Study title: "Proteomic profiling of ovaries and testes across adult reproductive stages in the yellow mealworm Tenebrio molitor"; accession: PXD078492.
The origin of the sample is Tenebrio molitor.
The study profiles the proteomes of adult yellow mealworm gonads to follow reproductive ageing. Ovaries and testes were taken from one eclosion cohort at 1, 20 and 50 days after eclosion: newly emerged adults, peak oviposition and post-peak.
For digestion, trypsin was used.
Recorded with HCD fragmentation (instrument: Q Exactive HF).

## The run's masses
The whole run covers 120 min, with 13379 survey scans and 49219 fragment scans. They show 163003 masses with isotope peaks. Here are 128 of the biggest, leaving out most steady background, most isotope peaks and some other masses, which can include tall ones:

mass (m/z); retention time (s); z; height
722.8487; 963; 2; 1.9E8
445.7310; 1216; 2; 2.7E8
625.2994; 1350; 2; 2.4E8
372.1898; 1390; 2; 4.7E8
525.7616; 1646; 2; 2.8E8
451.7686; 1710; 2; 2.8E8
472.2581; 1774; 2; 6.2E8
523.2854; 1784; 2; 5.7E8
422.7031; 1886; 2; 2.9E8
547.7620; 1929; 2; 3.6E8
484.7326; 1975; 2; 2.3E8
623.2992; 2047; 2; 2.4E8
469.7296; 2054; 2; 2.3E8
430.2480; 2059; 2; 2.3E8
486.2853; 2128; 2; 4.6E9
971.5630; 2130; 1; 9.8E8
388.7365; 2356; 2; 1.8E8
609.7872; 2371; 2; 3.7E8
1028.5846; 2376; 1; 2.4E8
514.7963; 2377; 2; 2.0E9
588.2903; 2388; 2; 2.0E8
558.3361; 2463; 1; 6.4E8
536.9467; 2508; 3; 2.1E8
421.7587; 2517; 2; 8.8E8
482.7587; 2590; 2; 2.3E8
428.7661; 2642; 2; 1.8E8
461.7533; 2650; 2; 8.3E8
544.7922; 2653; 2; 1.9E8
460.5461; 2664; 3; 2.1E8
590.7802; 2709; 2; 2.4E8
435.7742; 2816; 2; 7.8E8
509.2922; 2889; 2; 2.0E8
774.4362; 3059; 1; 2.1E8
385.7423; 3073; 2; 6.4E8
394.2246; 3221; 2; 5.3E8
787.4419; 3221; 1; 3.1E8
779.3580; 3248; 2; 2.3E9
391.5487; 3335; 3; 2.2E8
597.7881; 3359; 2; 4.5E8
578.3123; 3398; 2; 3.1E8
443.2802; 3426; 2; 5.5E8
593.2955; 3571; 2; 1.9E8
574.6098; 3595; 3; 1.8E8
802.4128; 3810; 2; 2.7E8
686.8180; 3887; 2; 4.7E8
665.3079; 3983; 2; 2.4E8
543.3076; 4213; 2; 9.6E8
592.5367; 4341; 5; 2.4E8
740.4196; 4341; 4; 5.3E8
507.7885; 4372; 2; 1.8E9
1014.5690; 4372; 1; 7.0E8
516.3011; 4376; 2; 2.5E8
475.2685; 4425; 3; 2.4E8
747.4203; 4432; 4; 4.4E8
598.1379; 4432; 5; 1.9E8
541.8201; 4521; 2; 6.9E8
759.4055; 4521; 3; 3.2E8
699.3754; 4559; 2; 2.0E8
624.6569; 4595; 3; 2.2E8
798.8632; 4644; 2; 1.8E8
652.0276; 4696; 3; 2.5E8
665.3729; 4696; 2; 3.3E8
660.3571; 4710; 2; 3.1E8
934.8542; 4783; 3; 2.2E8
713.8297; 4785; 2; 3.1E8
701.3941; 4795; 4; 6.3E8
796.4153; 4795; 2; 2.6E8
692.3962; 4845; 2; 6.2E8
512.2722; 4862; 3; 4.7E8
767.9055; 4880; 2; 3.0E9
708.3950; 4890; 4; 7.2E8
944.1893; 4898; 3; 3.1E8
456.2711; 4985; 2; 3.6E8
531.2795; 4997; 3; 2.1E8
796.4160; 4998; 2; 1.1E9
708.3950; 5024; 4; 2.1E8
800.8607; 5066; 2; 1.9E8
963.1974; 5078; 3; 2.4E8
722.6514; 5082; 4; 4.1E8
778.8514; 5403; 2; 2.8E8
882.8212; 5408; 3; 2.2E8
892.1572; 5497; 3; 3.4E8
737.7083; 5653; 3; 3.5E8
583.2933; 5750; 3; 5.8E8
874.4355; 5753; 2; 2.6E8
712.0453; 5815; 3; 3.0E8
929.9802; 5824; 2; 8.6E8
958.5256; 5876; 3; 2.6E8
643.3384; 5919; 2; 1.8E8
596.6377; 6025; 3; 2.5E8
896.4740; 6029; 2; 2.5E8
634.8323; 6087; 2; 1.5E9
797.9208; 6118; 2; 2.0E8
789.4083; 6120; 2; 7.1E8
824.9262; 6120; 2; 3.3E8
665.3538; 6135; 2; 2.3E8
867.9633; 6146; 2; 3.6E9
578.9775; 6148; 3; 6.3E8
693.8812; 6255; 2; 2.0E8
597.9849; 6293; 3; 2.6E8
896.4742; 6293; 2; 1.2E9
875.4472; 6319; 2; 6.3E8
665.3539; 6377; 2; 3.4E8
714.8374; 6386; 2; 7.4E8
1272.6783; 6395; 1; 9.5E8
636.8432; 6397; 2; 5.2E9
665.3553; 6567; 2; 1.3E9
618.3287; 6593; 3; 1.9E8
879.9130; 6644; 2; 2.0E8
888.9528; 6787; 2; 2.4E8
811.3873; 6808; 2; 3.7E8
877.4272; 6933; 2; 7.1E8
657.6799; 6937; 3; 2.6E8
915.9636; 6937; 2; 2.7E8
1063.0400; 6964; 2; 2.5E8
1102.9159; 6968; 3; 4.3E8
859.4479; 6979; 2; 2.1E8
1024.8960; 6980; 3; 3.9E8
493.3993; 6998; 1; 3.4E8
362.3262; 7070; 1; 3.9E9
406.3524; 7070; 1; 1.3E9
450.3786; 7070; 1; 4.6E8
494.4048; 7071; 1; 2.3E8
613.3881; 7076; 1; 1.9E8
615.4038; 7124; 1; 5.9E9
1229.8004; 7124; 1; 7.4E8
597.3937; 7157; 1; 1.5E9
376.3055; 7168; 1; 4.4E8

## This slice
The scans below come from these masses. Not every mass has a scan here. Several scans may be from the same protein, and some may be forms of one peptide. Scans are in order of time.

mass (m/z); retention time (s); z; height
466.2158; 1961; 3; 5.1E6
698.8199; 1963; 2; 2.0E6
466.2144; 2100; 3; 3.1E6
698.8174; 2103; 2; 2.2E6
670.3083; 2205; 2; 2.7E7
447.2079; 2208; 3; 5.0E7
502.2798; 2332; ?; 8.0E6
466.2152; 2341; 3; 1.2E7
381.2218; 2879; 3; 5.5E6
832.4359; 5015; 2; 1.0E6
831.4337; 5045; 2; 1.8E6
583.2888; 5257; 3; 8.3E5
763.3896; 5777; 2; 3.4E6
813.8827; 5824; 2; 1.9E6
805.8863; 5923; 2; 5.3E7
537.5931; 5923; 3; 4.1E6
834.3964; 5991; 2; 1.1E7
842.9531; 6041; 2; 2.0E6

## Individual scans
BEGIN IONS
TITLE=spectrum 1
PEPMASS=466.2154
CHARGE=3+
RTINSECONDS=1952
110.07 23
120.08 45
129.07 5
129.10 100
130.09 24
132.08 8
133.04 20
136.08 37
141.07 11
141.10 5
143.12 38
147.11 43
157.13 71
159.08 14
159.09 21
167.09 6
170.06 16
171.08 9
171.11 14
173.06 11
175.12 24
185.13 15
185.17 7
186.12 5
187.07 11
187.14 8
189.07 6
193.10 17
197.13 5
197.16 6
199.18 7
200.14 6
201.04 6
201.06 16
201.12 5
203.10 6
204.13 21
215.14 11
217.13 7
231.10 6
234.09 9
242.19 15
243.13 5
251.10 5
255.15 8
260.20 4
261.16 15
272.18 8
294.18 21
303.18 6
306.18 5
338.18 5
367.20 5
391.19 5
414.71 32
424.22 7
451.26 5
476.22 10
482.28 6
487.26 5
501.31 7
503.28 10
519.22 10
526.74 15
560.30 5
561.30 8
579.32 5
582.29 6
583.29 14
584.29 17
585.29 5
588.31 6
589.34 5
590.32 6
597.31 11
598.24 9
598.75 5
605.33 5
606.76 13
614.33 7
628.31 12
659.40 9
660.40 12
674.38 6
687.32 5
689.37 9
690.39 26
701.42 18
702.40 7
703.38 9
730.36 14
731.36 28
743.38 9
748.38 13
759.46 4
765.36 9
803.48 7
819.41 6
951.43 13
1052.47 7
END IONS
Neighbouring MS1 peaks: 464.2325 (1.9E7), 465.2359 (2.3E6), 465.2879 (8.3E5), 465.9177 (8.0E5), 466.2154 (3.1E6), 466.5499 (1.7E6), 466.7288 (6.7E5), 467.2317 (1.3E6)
Assignment: not identified

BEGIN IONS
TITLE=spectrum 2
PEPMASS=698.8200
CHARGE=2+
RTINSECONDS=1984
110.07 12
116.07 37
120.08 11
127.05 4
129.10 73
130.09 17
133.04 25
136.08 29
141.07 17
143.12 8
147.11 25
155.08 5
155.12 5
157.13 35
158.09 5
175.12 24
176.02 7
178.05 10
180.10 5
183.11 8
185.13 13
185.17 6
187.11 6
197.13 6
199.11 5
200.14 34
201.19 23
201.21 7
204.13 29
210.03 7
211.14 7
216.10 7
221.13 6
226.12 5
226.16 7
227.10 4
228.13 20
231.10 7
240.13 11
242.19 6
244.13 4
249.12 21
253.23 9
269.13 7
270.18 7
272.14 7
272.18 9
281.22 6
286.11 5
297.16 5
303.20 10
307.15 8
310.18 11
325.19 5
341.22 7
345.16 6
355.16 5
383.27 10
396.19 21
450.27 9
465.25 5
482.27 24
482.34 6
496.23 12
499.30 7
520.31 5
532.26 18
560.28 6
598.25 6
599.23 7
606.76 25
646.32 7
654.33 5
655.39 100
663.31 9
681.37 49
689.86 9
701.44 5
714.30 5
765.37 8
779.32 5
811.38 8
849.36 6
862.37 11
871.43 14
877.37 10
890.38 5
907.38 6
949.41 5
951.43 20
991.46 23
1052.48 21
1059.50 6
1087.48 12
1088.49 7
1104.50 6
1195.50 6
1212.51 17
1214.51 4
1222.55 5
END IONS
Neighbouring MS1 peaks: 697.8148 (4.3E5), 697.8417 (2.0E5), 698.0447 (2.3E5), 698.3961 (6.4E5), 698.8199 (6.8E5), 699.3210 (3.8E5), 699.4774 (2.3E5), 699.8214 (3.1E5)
Assignment: ALC[Carbamidomethyl]TGEH[Carbamidomethyl]GFGYK - 70% or something else - 30%
Source protein: peptidylprolyl isomerase (GEV33_011488, A0A8J6HAP7), if the peptide is right
Interpreted peaks:
129.10	y1-H2O+
157.13	a2+
136.08	imm Y
133.04	imm C(cam)
606.76	y10++
147.11	y1+
1052.48	y9+
951.43	y8+
1212.51	y10+
130.09	y1-NH3+
185.13	b2+
1087.48	b10+
110.07	imm H
120.08	imm F
310.18	y2+
663.31	y11++
765.37	y6+
1195.50	y10-NH3+
345.16	b3+
598.25	y10-NH3++

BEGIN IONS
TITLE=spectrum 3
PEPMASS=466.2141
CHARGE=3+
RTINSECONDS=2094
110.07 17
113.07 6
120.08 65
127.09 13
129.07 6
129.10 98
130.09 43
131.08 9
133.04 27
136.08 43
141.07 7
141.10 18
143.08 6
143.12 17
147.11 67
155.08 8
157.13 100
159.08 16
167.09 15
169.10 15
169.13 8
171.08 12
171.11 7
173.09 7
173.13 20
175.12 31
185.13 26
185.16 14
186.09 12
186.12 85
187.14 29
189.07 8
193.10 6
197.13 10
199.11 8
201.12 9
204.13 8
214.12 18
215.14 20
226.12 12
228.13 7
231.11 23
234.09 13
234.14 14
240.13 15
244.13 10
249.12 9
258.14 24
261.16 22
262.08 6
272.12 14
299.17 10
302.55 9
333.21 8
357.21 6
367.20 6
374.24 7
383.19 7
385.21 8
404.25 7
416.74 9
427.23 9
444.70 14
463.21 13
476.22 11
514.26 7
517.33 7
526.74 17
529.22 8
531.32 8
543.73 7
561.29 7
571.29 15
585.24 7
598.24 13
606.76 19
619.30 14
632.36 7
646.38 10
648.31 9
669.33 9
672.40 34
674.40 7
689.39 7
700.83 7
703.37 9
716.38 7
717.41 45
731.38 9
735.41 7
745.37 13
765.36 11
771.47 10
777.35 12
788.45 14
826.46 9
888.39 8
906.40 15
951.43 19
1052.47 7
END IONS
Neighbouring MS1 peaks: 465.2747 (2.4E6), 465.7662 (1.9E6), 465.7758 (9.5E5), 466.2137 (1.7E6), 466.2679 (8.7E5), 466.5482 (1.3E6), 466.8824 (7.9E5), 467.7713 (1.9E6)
Assignment: ALC[Carbamidomethyl]TGEH[Carbamidomethyl]GFGYK - 90%
Source protein: peptidylprolyl isomerase (GEV33_011488, A0A8J6HAP7)
Interpreted peaks:
157.13	a2+
129.10	y1-H2O+
147.11	y1+
120.08	imm F
136.08	imm Y
130.09	y1-NH3+
133.04	imm C(cam)
185.13	b2+
606.76	y10++
951.43	y8+
110.07	imm H
526.74	y9++
571.29	y5+
598.24	y10-NH3++
765.36	y6+
476.22	y8++
249.12	y4-NH3++
383.19	y6++
514.26	y4+
1052.47	y9+
367.20	y3+

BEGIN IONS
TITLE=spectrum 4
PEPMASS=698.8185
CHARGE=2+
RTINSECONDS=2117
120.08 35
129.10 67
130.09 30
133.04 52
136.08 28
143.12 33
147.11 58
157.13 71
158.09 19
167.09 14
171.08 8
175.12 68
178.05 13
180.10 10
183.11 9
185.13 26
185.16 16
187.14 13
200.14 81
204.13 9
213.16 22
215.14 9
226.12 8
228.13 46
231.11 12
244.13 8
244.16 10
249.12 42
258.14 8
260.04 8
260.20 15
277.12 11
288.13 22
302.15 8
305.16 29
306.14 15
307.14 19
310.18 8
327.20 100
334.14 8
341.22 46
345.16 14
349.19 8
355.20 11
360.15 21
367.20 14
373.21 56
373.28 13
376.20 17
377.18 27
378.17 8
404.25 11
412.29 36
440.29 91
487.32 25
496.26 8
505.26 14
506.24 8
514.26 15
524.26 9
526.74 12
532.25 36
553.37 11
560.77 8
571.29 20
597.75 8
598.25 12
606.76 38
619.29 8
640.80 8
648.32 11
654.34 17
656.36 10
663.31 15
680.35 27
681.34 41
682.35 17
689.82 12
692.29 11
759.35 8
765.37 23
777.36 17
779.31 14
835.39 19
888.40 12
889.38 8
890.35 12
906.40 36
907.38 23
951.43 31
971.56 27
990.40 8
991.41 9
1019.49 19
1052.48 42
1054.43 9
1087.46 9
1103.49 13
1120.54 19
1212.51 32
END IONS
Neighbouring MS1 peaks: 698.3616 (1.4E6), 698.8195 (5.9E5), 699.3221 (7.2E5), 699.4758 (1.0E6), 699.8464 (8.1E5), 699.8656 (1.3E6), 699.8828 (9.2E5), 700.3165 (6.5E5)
The same neutral mass as scan 3, at another charge and at about the same time. Shared peaks include scan 3's y3+, y4+, y5+, y6+, y8+, y9+, y9++ and y10++.
Assignment: ALC[Carbamidomethyl]TGEH[Carbamidomethyl]GFGYK - 75% or something else - 25%
Source protein: peptidylprolyl isomerase (GEV33_011488, A0A8J6HAP7), if the peptide is right
Interpreted peaks:
157.13	a2+
129.10	y1-H2O+
147.11	y1+
133.04	imm C(cam)
1052.48	y9+
606.76	y10++
120.08	imm F
1212.51	y10+
951.43	y8+
130.09	y1-NH3+
136.08	imm Y
185.13	b2+
765.37	y6+
571.29	y5+
514.26	y4+
663.31	y11++
367.20	y3+
345.16	b3+
689.82	p-H2O++
526.74	y9++
598.25	y10-NH3++
1087.46	b10+
597.75	y10-H2O++
310.18	y2+
349.19	y3-H2O+
496.26	y4-H2O+

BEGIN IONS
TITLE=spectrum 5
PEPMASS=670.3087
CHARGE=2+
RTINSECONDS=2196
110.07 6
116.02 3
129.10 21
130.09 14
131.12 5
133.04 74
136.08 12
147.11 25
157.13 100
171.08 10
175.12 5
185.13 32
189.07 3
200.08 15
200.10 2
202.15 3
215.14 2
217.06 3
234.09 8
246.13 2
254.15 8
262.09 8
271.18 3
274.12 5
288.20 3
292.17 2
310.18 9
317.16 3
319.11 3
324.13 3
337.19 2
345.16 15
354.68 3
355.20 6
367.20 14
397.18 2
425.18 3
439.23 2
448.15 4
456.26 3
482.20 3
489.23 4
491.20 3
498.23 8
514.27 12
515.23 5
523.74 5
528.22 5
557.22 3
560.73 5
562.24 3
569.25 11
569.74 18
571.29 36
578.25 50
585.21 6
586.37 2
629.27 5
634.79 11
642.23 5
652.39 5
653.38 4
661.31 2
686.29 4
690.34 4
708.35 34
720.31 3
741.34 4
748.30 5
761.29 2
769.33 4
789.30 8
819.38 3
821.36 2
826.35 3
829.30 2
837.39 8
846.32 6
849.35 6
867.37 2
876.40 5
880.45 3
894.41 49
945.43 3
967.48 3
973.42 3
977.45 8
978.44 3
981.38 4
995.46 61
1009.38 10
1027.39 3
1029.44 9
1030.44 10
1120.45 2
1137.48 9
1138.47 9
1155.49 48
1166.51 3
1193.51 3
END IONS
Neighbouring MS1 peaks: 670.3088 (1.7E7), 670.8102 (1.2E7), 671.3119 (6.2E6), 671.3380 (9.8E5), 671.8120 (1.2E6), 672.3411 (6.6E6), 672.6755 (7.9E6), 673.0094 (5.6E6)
Compared with scan 3, this peptide measures about 57.02 Da lighter. The peaks in common include that scan's b2+, y1+, y3+, y4+ and y5+. Shifted by that mass, divided by the ion's charge: scan 3's y6+ to 708.35, y6++ to 354.68, y8+ to 894.41, y9+ to 995.46, y9++ to 498.23.
Assignment: ALC[Carbamidomethyl]TGEHGFGYK - 99%
Source protein: peptidylprolyl isomerase (GEV33_011488, A0A8J6HAP7)
Interpreted peaks:
157.13	a2+
133.04	imm C(cam)
995.46	y9+
578.25	y10++
894.41	y8+
1155.49	y10+
571.29	y5+
708.35	y6+
185.13	b2+
147.11	y1+
129.10	y1-H2O+
569.74	y10-NH3++
345.16	b3+
367.20	y3+
130.09	y1-NH3+
136.08	imm Y
514.27	y4+
634.79	y11++
569.25	y10-H2O++
1030.44	b10+
1137.48	y10-H2O+
1138.47	y10-NH3+
310.18	y2+
234.09	int C[Carbamidomethyl]T-CO
498.23	y9++
837.39	y7+
262.09	int C[Carbamidomethyl]T
977.45	y9-H2O+
110.07	imm H
274.12	int LC[Carbamidomethyl]
876.40	y8-H2O+
769.33	b7+
489.23	y9-H2O++
448.15	int C[Carbamidomethyl]TGE
741.34	a7+
819.38	y7-H2O+
319.11	int C[Carbamidomethyl]TG
826.35	b8+
973.42	b9+
945.43	a9+
1193.51	b11+
425.18	int TGEH
317.16	a3+
354.68	y6++
246.13	int LC[Carbamidomethyl]-CO
292.17	y2-H2O+

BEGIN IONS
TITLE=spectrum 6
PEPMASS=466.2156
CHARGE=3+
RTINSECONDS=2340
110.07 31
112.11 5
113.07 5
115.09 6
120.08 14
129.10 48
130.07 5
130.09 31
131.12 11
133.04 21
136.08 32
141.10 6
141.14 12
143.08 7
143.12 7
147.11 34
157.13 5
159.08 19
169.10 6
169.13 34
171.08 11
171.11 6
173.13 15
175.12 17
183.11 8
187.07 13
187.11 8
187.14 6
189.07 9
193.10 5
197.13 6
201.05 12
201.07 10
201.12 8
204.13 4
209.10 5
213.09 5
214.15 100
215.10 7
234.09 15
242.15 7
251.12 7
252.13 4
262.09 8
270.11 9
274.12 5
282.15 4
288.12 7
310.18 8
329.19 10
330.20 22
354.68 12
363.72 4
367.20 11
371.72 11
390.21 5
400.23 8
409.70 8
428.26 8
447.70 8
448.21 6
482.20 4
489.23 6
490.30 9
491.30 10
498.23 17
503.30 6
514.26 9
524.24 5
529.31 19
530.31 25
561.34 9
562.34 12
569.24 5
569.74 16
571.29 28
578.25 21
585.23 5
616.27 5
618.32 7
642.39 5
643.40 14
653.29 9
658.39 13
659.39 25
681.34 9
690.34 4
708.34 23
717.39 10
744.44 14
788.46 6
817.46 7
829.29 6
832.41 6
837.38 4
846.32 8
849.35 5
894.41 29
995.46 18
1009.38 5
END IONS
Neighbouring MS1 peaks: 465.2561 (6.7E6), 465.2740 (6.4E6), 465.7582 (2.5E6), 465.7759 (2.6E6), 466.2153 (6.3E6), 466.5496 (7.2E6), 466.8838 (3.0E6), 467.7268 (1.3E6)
Same precursor as scan 3, but 4 min later. A modification may sit on another residue here, which would move the fragments between the two sites. Recurring here: that scan's y1+, y3+, y4+ and y5+.
Assignment: [Carbamidomethyl]-ALC[Carbamidomethyl]TGEHGFGYK - 70% or something else - 30%
Source protein: peptidylprolyl isomerase (GEV33_011488, A0A8J6HAP7), if the peptide is right
Interpreted peaks:
214.15	a2+
129.10	y1-H2O+
147.11	y1+
136.08	imm Y
110.07	imm H
130.09	y1-NH3+
894.41	y8+
571.29	y5+
708.34	y6+
133.04	imm C(cam)
578.25	y10++
995.46	y9+
498.23	y9++
569.74	y10-NH3++
120.08	imm F
354.68	y6++
367.20	y3+
514.26	y4+
310.18	y2+
447.70	y8++
242.15	b2+
288.12	int TGE
489.23	y9-H2O++
569.24	y10-H2O++
837.38	y7+

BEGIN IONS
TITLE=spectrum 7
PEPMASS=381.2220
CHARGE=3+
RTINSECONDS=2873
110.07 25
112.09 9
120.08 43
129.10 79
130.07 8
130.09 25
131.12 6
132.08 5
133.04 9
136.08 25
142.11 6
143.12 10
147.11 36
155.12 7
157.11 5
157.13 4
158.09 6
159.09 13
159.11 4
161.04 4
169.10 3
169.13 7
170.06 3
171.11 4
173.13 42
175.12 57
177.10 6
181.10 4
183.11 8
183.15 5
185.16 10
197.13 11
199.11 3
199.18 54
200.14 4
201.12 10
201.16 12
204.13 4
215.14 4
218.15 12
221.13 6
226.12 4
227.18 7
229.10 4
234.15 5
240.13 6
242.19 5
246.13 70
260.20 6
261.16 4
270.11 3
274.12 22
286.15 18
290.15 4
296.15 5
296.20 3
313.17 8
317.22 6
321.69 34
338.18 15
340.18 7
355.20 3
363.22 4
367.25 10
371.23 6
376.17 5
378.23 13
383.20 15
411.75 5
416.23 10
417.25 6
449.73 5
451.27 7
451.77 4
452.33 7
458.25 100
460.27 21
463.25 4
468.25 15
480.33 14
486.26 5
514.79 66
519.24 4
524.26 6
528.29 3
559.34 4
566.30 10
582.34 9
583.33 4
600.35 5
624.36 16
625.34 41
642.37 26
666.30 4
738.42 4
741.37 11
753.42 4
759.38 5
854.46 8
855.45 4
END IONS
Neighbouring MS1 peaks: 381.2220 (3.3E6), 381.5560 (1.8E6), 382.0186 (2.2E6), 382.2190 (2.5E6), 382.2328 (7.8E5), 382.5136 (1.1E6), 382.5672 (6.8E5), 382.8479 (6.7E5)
Assignment: IIC[Carbamidomethyl]IPVRDR - 90%
Interpreted peaks:
458.25	y7++
514.79	y8++
175.12	y1+
199.18	a2+
625.34	y5-NH3+
321.69	y5++
642.37	y5+
624.36	y5-H2O+
468.25	int PVRD
378.23	y6++
112.09	imm R-NH3
133.04	imm C(cam)
313.17	y5-NH3++
227.18	b2+
158.09	y1-NH3+
449.73	y7-NH3++
157.11	y1-H2O+
738.42	y6-NH3+
290.15	y2+
528.29	y4-NH3+

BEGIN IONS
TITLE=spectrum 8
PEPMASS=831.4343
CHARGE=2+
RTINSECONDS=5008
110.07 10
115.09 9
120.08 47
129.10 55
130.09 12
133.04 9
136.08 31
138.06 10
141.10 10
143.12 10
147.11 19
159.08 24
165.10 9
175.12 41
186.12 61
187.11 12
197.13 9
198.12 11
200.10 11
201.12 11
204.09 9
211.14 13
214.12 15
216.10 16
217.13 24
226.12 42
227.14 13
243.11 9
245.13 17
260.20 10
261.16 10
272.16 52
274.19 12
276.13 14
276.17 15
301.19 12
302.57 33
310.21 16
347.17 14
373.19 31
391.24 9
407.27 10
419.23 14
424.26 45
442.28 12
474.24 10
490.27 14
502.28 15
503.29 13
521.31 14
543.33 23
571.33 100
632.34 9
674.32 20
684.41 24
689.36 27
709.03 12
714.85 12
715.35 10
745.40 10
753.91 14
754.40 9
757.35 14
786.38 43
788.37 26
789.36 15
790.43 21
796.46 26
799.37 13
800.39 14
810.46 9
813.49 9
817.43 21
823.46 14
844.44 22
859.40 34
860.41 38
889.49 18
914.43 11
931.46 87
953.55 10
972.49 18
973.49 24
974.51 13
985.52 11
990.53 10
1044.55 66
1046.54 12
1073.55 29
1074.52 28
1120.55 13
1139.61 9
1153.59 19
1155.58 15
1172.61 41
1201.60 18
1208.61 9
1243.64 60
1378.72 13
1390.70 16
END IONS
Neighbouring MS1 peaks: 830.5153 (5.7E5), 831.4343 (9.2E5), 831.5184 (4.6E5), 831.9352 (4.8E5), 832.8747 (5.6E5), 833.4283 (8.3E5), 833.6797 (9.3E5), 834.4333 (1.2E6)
Assignment: SALFAQINQGENITR - 99%
Source protein: Nicotinate phosphoribosyltransferase (GEV33_000155, A0A8J6HXN1)
Interpreted peaks:
931.46	y8+
1044.55	y9+
1243.64	y11+
272.16	b3+
120.08	imm F
1172.61	y10+
175.12	y1+
689.36	y6+
159.08	b2+
1390.70	y12+
276.17	y2+
1155.58	y10-NH3+
800.39	y7-NH3+
347.17	int FAQ
490.27	b5+
419.23	b4+
503.29	y4+
914.43	y8-NH3+
632.34	y5+
391.24	a4+

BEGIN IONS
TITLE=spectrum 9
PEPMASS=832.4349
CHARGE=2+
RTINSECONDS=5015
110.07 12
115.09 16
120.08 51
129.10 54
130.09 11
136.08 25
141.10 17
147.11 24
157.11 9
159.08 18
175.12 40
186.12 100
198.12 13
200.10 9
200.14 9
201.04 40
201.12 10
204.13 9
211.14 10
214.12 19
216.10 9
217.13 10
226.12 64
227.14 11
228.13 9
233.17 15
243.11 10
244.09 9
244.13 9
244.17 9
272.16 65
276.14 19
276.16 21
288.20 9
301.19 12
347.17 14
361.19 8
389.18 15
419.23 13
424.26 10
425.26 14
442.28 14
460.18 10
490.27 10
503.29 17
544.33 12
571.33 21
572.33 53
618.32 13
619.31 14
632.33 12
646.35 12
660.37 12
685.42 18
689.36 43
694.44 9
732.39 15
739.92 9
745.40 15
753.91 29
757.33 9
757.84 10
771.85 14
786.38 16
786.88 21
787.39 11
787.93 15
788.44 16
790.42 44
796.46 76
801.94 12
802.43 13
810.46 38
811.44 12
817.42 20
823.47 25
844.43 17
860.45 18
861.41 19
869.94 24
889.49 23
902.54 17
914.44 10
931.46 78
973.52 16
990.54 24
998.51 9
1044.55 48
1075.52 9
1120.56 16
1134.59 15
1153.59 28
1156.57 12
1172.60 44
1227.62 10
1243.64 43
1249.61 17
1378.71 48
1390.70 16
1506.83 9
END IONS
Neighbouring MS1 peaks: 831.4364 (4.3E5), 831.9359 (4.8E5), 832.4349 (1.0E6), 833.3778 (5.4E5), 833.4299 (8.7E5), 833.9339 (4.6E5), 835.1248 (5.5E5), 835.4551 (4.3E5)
Assignment: SALFAQINQGENITR as its M+2 isotope - 99%
Source protein: Nicotinate phosphoribosyltransferase (GEV33_000155, A0A8J6HXN1)
Interpreted peaks:
931.46	y8+
272.16	b3+
120.08	imm F
1044.55	y9+
1172.60	y10+
1243.64	y11+
689.36	y6+
175.12	y1+
276.16	y2+
817.42	y7+
159.08	b2+
503.29	y4+
973.52	b9+
1390.70	y12+
787.93	y14++
347.17	int FAQ
618.32	b6+
419.23	b4+
632.33	y5+
490.27	b5+
914.44	y8-NH3+
244.17	a3+
157.11	y1-H2O+

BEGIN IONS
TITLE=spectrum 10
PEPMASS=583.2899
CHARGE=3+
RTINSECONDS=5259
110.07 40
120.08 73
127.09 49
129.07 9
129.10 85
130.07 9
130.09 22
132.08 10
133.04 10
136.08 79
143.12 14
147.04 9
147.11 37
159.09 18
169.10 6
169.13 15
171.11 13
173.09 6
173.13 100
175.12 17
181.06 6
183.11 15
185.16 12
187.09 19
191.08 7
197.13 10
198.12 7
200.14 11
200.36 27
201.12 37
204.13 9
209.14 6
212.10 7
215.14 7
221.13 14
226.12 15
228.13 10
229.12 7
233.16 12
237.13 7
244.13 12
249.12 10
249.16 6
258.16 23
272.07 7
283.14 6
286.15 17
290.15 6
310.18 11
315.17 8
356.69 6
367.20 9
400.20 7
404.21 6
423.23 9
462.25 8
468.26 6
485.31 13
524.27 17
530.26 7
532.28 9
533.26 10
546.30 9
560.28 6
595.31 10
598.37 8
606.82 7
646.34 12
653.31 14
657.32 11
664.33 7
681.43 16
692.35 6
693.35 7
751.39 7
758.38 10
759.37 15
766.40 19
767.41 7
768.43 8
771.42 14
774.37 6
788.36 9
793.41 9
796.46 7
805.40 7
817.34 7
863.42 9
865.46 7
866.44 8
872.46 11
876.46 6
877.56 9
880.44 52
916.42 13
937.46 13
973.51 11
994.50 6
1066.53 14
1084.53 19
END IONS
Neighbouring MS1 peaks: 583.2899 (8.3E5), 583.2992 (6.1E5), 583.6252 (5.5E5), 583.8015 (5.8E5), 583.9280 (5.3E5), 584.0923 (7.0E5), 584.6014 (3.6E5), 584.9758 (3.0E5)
Assignment: SIYGN[Deamidated]KFADENFTLK - 80% or something else - 20%
Source protein: peptidylprolyl isomerase (GEV33_011488, A0A8J6HAP7), if the peptide is right
Interpreted peaks:
173.13	a2+
129.10	y1-H2O+
136.08	imm Y
120.08	imm F
147.11	y1+
201.12	b2+
130.09	y1-NH3+
1084.53	y9+
183.11	b2-H2O+
1066.53	y9-H2O+
937.46	y8+
367.20	y6-H2O++
606.82	y10++
751.39	y6+
664.33	b6+
774.37	y13++

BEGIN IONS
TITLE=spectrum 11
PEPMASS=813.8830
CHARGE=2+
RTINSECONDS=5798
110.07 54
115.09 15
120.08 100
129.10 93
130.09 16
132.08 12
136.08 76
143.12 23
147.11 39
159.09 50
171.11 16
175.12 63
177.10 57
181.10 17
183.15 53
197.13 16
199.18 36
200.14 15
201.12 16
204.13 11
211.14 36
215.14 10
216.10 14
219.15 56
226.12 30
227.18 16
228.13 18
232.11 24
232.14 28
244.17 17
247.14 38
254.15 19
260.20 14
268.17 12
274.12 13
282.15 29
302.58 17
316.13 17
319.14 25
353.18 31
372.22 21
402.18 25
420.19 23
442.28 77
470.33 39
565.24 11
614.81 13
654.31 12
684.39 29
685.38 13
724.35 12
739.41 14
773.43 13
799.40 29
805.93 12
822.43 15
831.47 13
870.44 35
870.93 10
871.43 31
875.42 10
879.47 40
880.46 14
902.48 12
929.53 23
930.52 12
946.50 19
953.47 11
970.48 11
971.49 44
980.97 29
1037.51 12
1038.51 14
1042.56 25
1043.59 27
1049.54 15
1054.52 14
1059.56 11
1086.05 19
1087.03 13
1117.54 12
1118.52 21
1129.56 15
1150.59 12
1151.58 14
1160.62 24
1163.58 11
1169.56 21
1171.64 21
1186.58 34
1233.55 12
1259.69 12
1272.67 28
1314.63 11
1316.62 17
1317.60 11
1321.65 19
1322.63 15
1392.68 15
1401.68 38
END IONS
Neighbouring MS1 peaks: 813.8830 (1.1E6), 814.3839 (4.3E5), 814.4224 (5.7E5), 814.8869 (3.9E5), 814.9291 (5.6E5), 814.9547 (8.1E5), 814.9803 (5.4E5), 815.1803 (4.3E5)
Assignment: VFFDM[Oxidation]TADNQPLGR - 99%
Source protein: peptidylprolyl isomerase (GEV33_011488, A0A8J6HAP7)
Interpreted peaks:
120.08	imm F
442.28	y4+
175.12	y1+
219.15	a2+
971.49	y9+
247.14	b2+
870.44	y8+
799.40	y7+
684.39	y6+
232.14	y2+
1169.56	y11-CH4SO+
1118.52	y10+
1316.62	y12-CH4SO+
1054.52	y10-CH4SO+
268.17	int PLG
1233.55	y11+
953.47	y9-H2O+

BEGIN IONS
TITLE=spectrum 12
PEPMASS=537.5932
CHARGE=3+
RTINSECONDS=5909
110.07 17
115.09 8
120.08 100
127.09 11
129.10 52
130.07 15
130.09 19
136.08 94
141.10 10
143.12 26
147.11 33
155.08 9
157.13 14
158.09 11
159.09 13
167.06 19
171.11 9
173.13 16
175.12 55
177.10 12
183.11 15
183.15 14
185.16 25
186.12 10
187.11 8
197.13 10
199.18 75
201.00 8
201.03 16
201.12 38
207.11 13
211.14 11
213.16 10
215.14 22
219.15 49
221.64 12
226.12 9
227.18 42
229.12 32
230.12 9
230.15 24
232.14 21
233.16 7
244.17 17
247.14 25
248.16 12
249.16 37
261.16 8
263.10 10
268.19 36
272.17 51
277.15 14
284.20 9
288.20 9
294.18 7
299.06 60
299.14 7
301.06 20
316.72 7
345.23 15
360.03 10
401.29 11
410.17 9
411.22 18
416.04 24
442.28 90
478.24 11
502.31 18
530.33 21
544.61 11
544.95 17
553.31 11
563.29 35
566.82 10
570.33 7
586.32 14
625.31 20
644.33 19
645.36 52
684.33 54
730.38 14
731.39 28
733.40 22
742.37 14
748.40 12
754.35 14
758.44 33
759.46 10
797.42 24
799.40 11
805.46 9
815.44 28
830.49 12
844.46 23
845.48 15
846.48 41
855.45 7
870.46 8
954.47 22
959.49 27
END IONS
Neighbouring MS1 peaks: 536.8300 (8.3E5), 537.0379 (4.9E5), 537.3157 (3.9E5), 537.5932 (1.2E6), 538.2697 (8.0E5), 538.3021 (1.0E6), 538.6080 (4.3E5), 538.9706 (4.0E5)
Compared with scan 11, this peptide measures about 15.99 Da lighter. Shared peaks include scan 11's b2+, y1+, y2+, y4+, y7+ and y8+.
Assignment: VFFDMTADNQPLGR - 99%
Source protein: peptidylprolyl isomerase (GEV33_011488, A0A8J6HAP7)
Interpreted peaks:
120.08	imm F
442.28	y4+
175.12	y1+
219.15	a2+
247.14	b2+
954.47	y9-NH3+
232.14	y2+
345.23	y3+
277.15	y5-NH3++
221.64	y4++
553.31	y5-NH3+
158.09	y1-NH3+
799.40	y7+
410.17	int FFD
870.46	y8+
570.33	y5+

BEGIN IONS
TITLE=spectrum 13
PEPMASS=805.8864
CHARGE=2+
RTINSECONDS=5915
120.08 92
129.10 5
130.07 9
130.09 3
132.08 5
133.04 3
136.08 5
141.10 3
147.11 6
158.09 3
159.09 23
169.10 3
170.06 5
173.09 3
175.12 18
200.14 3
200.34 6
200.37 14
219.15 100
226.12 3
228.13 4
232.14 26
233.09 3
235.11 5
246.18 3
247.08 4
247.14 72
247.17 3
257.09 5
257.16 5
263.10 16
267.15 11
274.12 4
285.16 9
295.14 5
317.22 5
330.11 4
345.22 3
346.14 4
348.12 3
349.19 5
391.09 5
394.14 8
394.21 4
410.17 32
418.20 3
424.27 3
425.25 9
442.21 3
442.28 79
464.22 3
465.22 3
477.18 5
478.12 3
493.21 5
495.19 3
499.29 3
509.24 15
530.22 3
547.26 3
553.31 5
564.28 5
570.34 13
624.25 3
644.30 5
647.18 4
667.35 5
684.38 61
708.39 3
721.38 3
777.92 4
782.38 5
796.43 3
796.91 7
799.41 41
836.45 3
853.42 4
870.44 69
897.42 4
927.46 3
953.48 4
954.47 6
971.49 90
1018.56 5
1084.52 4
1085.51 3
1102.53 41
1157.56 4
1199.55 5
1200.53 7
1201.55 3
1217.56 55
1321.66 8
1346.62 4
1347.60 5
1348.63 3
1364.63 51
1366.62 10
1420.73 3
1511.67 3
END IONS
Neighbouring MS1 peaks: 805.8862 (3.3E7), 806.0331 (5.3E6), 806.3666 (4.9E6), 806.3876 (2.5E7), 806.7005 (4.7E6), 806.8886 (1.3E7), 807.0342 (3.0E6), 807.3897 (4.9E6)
The same neutral mass as scan 12, at another charge and at about the same time. Shared peaks include that scan's b2+, y1+, y2+, y3+, y4+, y5+, y7+ and y8+.
Assignment: VFFDMTADNQPLGR - 99%
Source protein: peptidylprolyl isomerase (GEV33_011488, A0A8J6HAP7)
Interpreted peaks:
219.15	a2+
120.08	imm F
971.49	y9+
442.28	y4+
247.14	b2+
870.44	y8+
684.38	y6+
1217.56	y11+
1364.63	y12+
1102.53	y10+
799.41	y7+
410.17	int FFD
232.14	y2+
175.12	y1+
263.10	int FD
509.24	b4+
570.34	y5+
267.15	int FF-CO
425.25	y4-NH3+
394.14	int FDM
1200.53	y11-NH3+
954.47	y9-NH3+
295.14	int FF
235.11	int FD-CO
1347.60	y12-NH3+
1199.55	y11-H2O+
667.35	y6-NH3+
553.31	y5-NH3+
782.38	y7-NH3+
394.21	b3+
330.11	int DMT-H2O
1346.62	y12-H2O+
853.42	y8-NH3+
1084.52	y10-H2O+
953.48	y9-H2O+
247.08	int DM
348.12	int DMT
495.19	int FDMT
345.22	y3+
1085.51	y10-NH3+
158.09	y1-NH3+
226.12	int QP
233.09	int MT
424.27	y4-H2O+
173.09	int TA

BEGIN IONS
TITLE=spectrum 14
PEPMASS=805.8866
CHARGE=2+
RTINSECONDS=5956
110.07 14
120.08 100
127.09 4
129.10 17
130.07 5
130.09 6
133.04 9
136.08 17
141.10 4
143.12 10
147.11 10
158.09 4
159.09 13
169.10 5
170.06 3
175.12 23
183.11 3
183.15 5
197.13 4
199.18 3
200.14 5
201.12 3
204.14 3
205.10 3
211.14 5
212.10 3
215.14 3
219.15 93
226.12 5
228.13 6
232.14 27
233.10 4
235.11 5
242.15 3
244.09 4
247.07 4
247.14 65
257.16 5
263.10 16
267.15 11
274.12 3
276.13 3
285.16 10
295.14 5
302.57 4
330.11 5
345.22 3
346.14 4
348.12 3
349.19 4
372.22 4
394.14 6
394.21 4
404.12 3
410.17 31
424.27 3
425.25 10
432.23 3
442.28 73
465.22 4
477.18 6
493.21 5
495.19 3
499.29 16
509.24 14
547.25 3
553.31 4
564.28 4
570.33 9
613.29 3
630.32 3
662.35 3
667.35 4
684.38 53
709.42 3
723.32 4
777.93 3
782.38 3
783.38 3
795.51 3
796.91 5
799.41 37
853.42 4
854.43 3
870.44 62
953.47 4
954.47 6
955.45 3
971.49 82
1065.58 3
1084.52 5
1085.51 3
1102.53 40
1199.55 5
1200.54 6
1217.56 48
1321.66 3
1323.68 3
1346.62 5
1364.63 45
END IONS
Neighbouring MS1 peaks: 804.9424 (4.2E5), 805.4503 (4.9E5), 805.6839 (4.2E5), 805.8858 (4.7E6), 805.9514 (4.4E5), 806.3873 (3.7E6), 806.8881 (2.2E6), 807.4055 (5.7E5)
Same precursor as scan 13. The peaks in common include scan 13's y5+, y6+, y7+, y8+, y9+, y10+, y11+ and y12+.
Assignment: VFFDMTADNQPLGR - 99%
Source protein: peptidylprolyl isomerase (GEV33_011488, A0A8J6HAP7)
Interpreted peaks:
120.08	imm F
219.15	a2+
971.49	y9+
442.28	y4+
247.14	b2+
870.44	y8+
684.38	y6+
1217.56	y11+
1364.63	y12+
1102.53	y10+
799.41	y7+
410.17	int FFD
232.14	y2+
175.12	y1+
263.10	int FD
509.24	b4+
267.15	int FF-CO
425.25	y4-NH3+
570.33	y5+
1200.54	y11-H2O+ isotope
394.14	int FDM
954.47	y9-NH3+
1346.62	y12-H2O+
226.12	int QP
330.11	int DMT-H2O
295.14	int FF
1199.55	y11-H2O+
183.15	int PL-CO
1084.52	y10-H2O+
235.11	int FD-CO
211.14	int PL
394.21	b3+
723.32	b6-H2O+
553.31	y5-NH3+
158.09	y1-NH3+
247.07	int DM
233.10	int MT
667.35	y6-NH3+
853.42	y8-NH3+
345.22	y3+
1085.51	y10-NH3+
348.12	int DMT
782.38	y7-NH3+
495.19	int FDMT
205.10	int MT-CO
424.27	y4-H2O+

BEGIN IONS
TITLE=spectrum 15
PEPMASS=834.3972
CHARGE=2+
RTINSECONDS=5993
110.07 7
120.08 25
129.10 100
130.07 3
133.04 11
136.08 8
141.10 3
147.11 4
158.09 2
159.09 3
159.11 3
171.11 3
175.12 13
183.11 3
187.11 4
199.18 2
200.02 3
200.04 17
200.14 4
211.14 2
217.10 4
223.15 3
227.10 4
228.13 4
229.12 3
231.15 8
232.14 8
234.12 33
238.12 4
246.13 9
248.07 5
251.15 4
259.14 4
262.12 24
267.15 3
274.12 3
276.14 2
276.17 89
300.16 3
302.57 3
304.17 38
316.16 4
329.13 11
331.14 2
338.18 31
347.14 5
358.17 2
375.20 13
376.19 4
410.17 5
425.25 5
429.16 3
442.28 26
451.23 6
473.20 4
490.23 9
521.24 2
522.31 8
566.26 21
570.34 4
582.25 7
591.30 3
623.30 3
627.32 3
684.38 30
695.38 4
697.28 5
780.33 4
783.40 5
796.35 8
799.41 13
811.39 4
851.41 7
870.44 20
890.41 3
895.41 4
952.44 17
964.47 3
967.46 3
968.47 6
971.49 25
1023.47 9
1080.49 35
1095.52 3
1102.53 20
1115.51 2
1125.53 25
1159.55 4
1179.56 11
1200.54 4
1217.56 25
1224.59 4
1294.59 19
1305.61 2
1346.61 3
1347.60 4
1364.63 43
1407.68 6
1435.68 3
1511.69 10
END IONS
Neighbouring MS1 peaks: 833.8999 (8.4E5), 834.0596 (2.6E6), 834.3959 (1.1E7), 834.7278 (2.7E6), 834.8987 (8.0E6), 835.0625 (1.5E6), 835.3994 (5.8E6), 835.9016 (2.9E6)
Relative to scan 14, the neutral mass is about 57.02 Da heavier. Shared peaks include that scan's y5+, y6+, y7+, y8+, y9+, y10+, y11+ and y12+. Moved by the same mass: that scan's b2+ to 304.17, b3+ to 451.23, b4+ to 566.26.
Assignment: [Carbamidomethyl]-VFFDMTADNQPLGR - 75% or something else - 25%
Source protein: peptidylprolyl isomerase (GEV33_011488, A0A8J6HAP7), if the peptide is right
Interpreted peaks:
129.10	a1+
276.17	a2+
1364.63	y12+
304.17	b2+
684.38	y6+
442.28	y4+
971.49	y9+
1217.56	y11+
120.08	imm F
566.26	b4+
870.44	y8+
1102.53	y10+
175.12	y1+
799.41	y7+
1511.69	y13+
232.14	y2+
451.23	b3+
410.17	int FFD
425.25	y4-NH3+
1347.60	y12-NH3+
570.34	y5+
780.33	b6-H2O+
171.11	int LG
1346.61	y12-H2O+
158.09	y1-NH3+
211.14	int PL

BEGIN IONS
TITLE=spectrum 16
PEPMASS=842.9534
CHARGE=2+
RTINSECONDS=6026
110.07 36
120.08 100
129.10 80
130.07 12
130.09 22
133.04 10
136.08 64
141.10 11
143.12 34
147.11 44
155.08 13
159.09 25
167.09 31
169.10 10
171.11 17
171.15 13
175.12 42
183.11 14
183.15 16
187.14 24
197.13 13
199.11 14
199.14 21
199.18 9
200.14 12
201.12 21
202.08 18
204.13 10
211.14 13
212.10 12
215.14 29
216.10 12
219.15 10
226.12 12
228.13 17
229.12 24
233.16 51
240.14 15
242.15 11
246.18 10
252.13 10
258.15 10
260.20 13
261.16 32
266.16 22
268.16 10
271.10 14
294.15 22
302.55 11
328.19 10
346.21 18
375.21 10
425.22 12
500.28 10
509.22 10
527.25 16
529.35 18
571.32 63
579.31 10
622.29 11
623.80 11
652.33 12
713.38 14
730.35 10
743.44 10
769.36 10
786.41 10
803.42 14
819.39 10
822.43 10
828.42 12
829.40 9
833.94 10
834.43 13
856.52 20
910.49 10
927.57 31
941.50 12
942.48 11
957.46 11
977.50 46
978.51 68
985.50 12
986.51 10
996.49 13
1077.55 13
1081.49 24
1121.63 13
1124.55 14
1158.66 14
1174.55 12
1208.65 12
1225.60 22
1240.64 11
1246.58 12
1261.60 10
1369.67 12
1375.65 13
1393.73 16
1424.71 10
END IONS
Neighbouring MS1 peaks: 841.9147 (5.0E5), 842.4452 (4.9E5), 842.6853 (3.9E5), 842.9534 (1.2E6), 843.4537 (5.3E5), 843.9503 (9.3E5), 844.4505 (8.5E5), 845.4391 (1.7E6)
Assignment: LFSESGHALVDLLQR - 85% or something else - 15%
Source protein: Nicotinate phosphoribosyltransferase (GEV33_000155, A0A8J6HXN1)
Interpreted peaks:
120.08	imm F
233.16	a2+
175.12	y1+
110.07	imm H
261.16	b2+
927.57	y8+
856.52	y7+
529.35	y4+
1121.63	y10+
834.43	p-NH3++
1208.65	y11+
942.48	b9+
328.19	int LVD
743.44	y6+
833.94	p-H2O++
786.41	y14++
829.40	b8+

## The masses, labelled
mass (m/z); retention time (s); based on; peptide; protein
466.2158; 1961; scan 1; unknown; -
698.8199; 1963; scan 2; ALC[Carbamidomethyl]TGEH[Carbamidomethyl]GFGYK (uncertain); peptidylprolyl isomerase (A0A8J6HAP7), if the peptide is right
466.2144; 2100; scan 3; ALC[Carbamidomethyl]TGEH[Carbamidomethyl]GFGYK; peptidylprolyl isomerase (A0A8J6HAP7)
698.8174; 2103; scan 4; ALC[Carbamidomethyl]TGEH[Carbamidomethyl]GFGYK (uncertain); peptidylprolyl isomerase (A0A8J6HAP7), if the peptide is right
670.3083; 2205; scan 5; ALC[Carbamidomethyl]TGEHGFGYK; peptidylprolyl isomerase (A0A8J6HAP7)
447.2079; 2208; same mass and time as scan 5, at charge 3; ALC[Carbamidomethyl]TGEHGFGYK; peptidylprolyl isomerase (A0A8J6HAP7)
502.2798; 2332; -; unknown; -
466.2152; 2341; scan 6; [Carbamidomethyl]-ALC[Carbamidomethyl]TGEHGFGYK (uncertain); peptidylprolyl isomerase (A0A8J6HAP7), if the peptide is right
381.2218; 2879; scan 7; IIC[Carbamidomethyl]IPVRDR; -
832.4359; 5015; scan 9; SALFAQINQGENITR as its M+2 isotope; Nicotinate phosphoribosyltransferase (A0A8J6HXN1)
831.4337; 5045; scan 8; SALFAQINQGENITR; Nicotinate phosphoribosyltransferase (A0A8J6HXN1)
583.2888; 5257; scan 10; SIYGN[Deamidated]KFADENFTLK (uncertain); peptidylprolyl isomerase (A0A8J6HAP7), if the peptide is right
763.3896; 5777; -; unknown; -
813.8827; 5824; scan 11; VFFDM[Oxidation]TADNQPLGR; peptidylprolyl isomerase (A0A8J6HAP7)
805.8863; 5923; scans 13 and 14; VFFDMTADNQPLGR; peptidylprolyl isomerase (A0A8J6HAP7)
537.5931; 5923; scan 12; VFFDMTADNQPLGR; peptidylprolyl isomerase (A0A8J6HAP7)
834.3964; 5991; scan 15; [Carbamidomethyl]-VFFDMTADNQPLGR (uncertain); peptidylprolyl isomerase (A0A8J6HAP7), if the peptide is right
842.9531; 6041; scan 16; LFSESGHALVDLLQR; Nicotinate phosphoribosyltransferase (A0A8J6HXN1)

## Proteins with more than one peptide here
- Scans 3, 5, 11, 12, 13 and 14: 2 peptides of peptidylprolyl isomerase (GEV33_011488, A0A8J6HAP7). These scans cover residues 6-19 and 38-49 of its 164 residues. Scans 2, 4, 6, 10 and 15 may belong here too.
- Scans 8, 9 and 16: 2 peptides of Nicotinate phosphoribosyltransferase (GEV33_000155, A0A8J6HXN1). These scans cover residues 1511-1525 and 2025-2039 of its 2236 residues.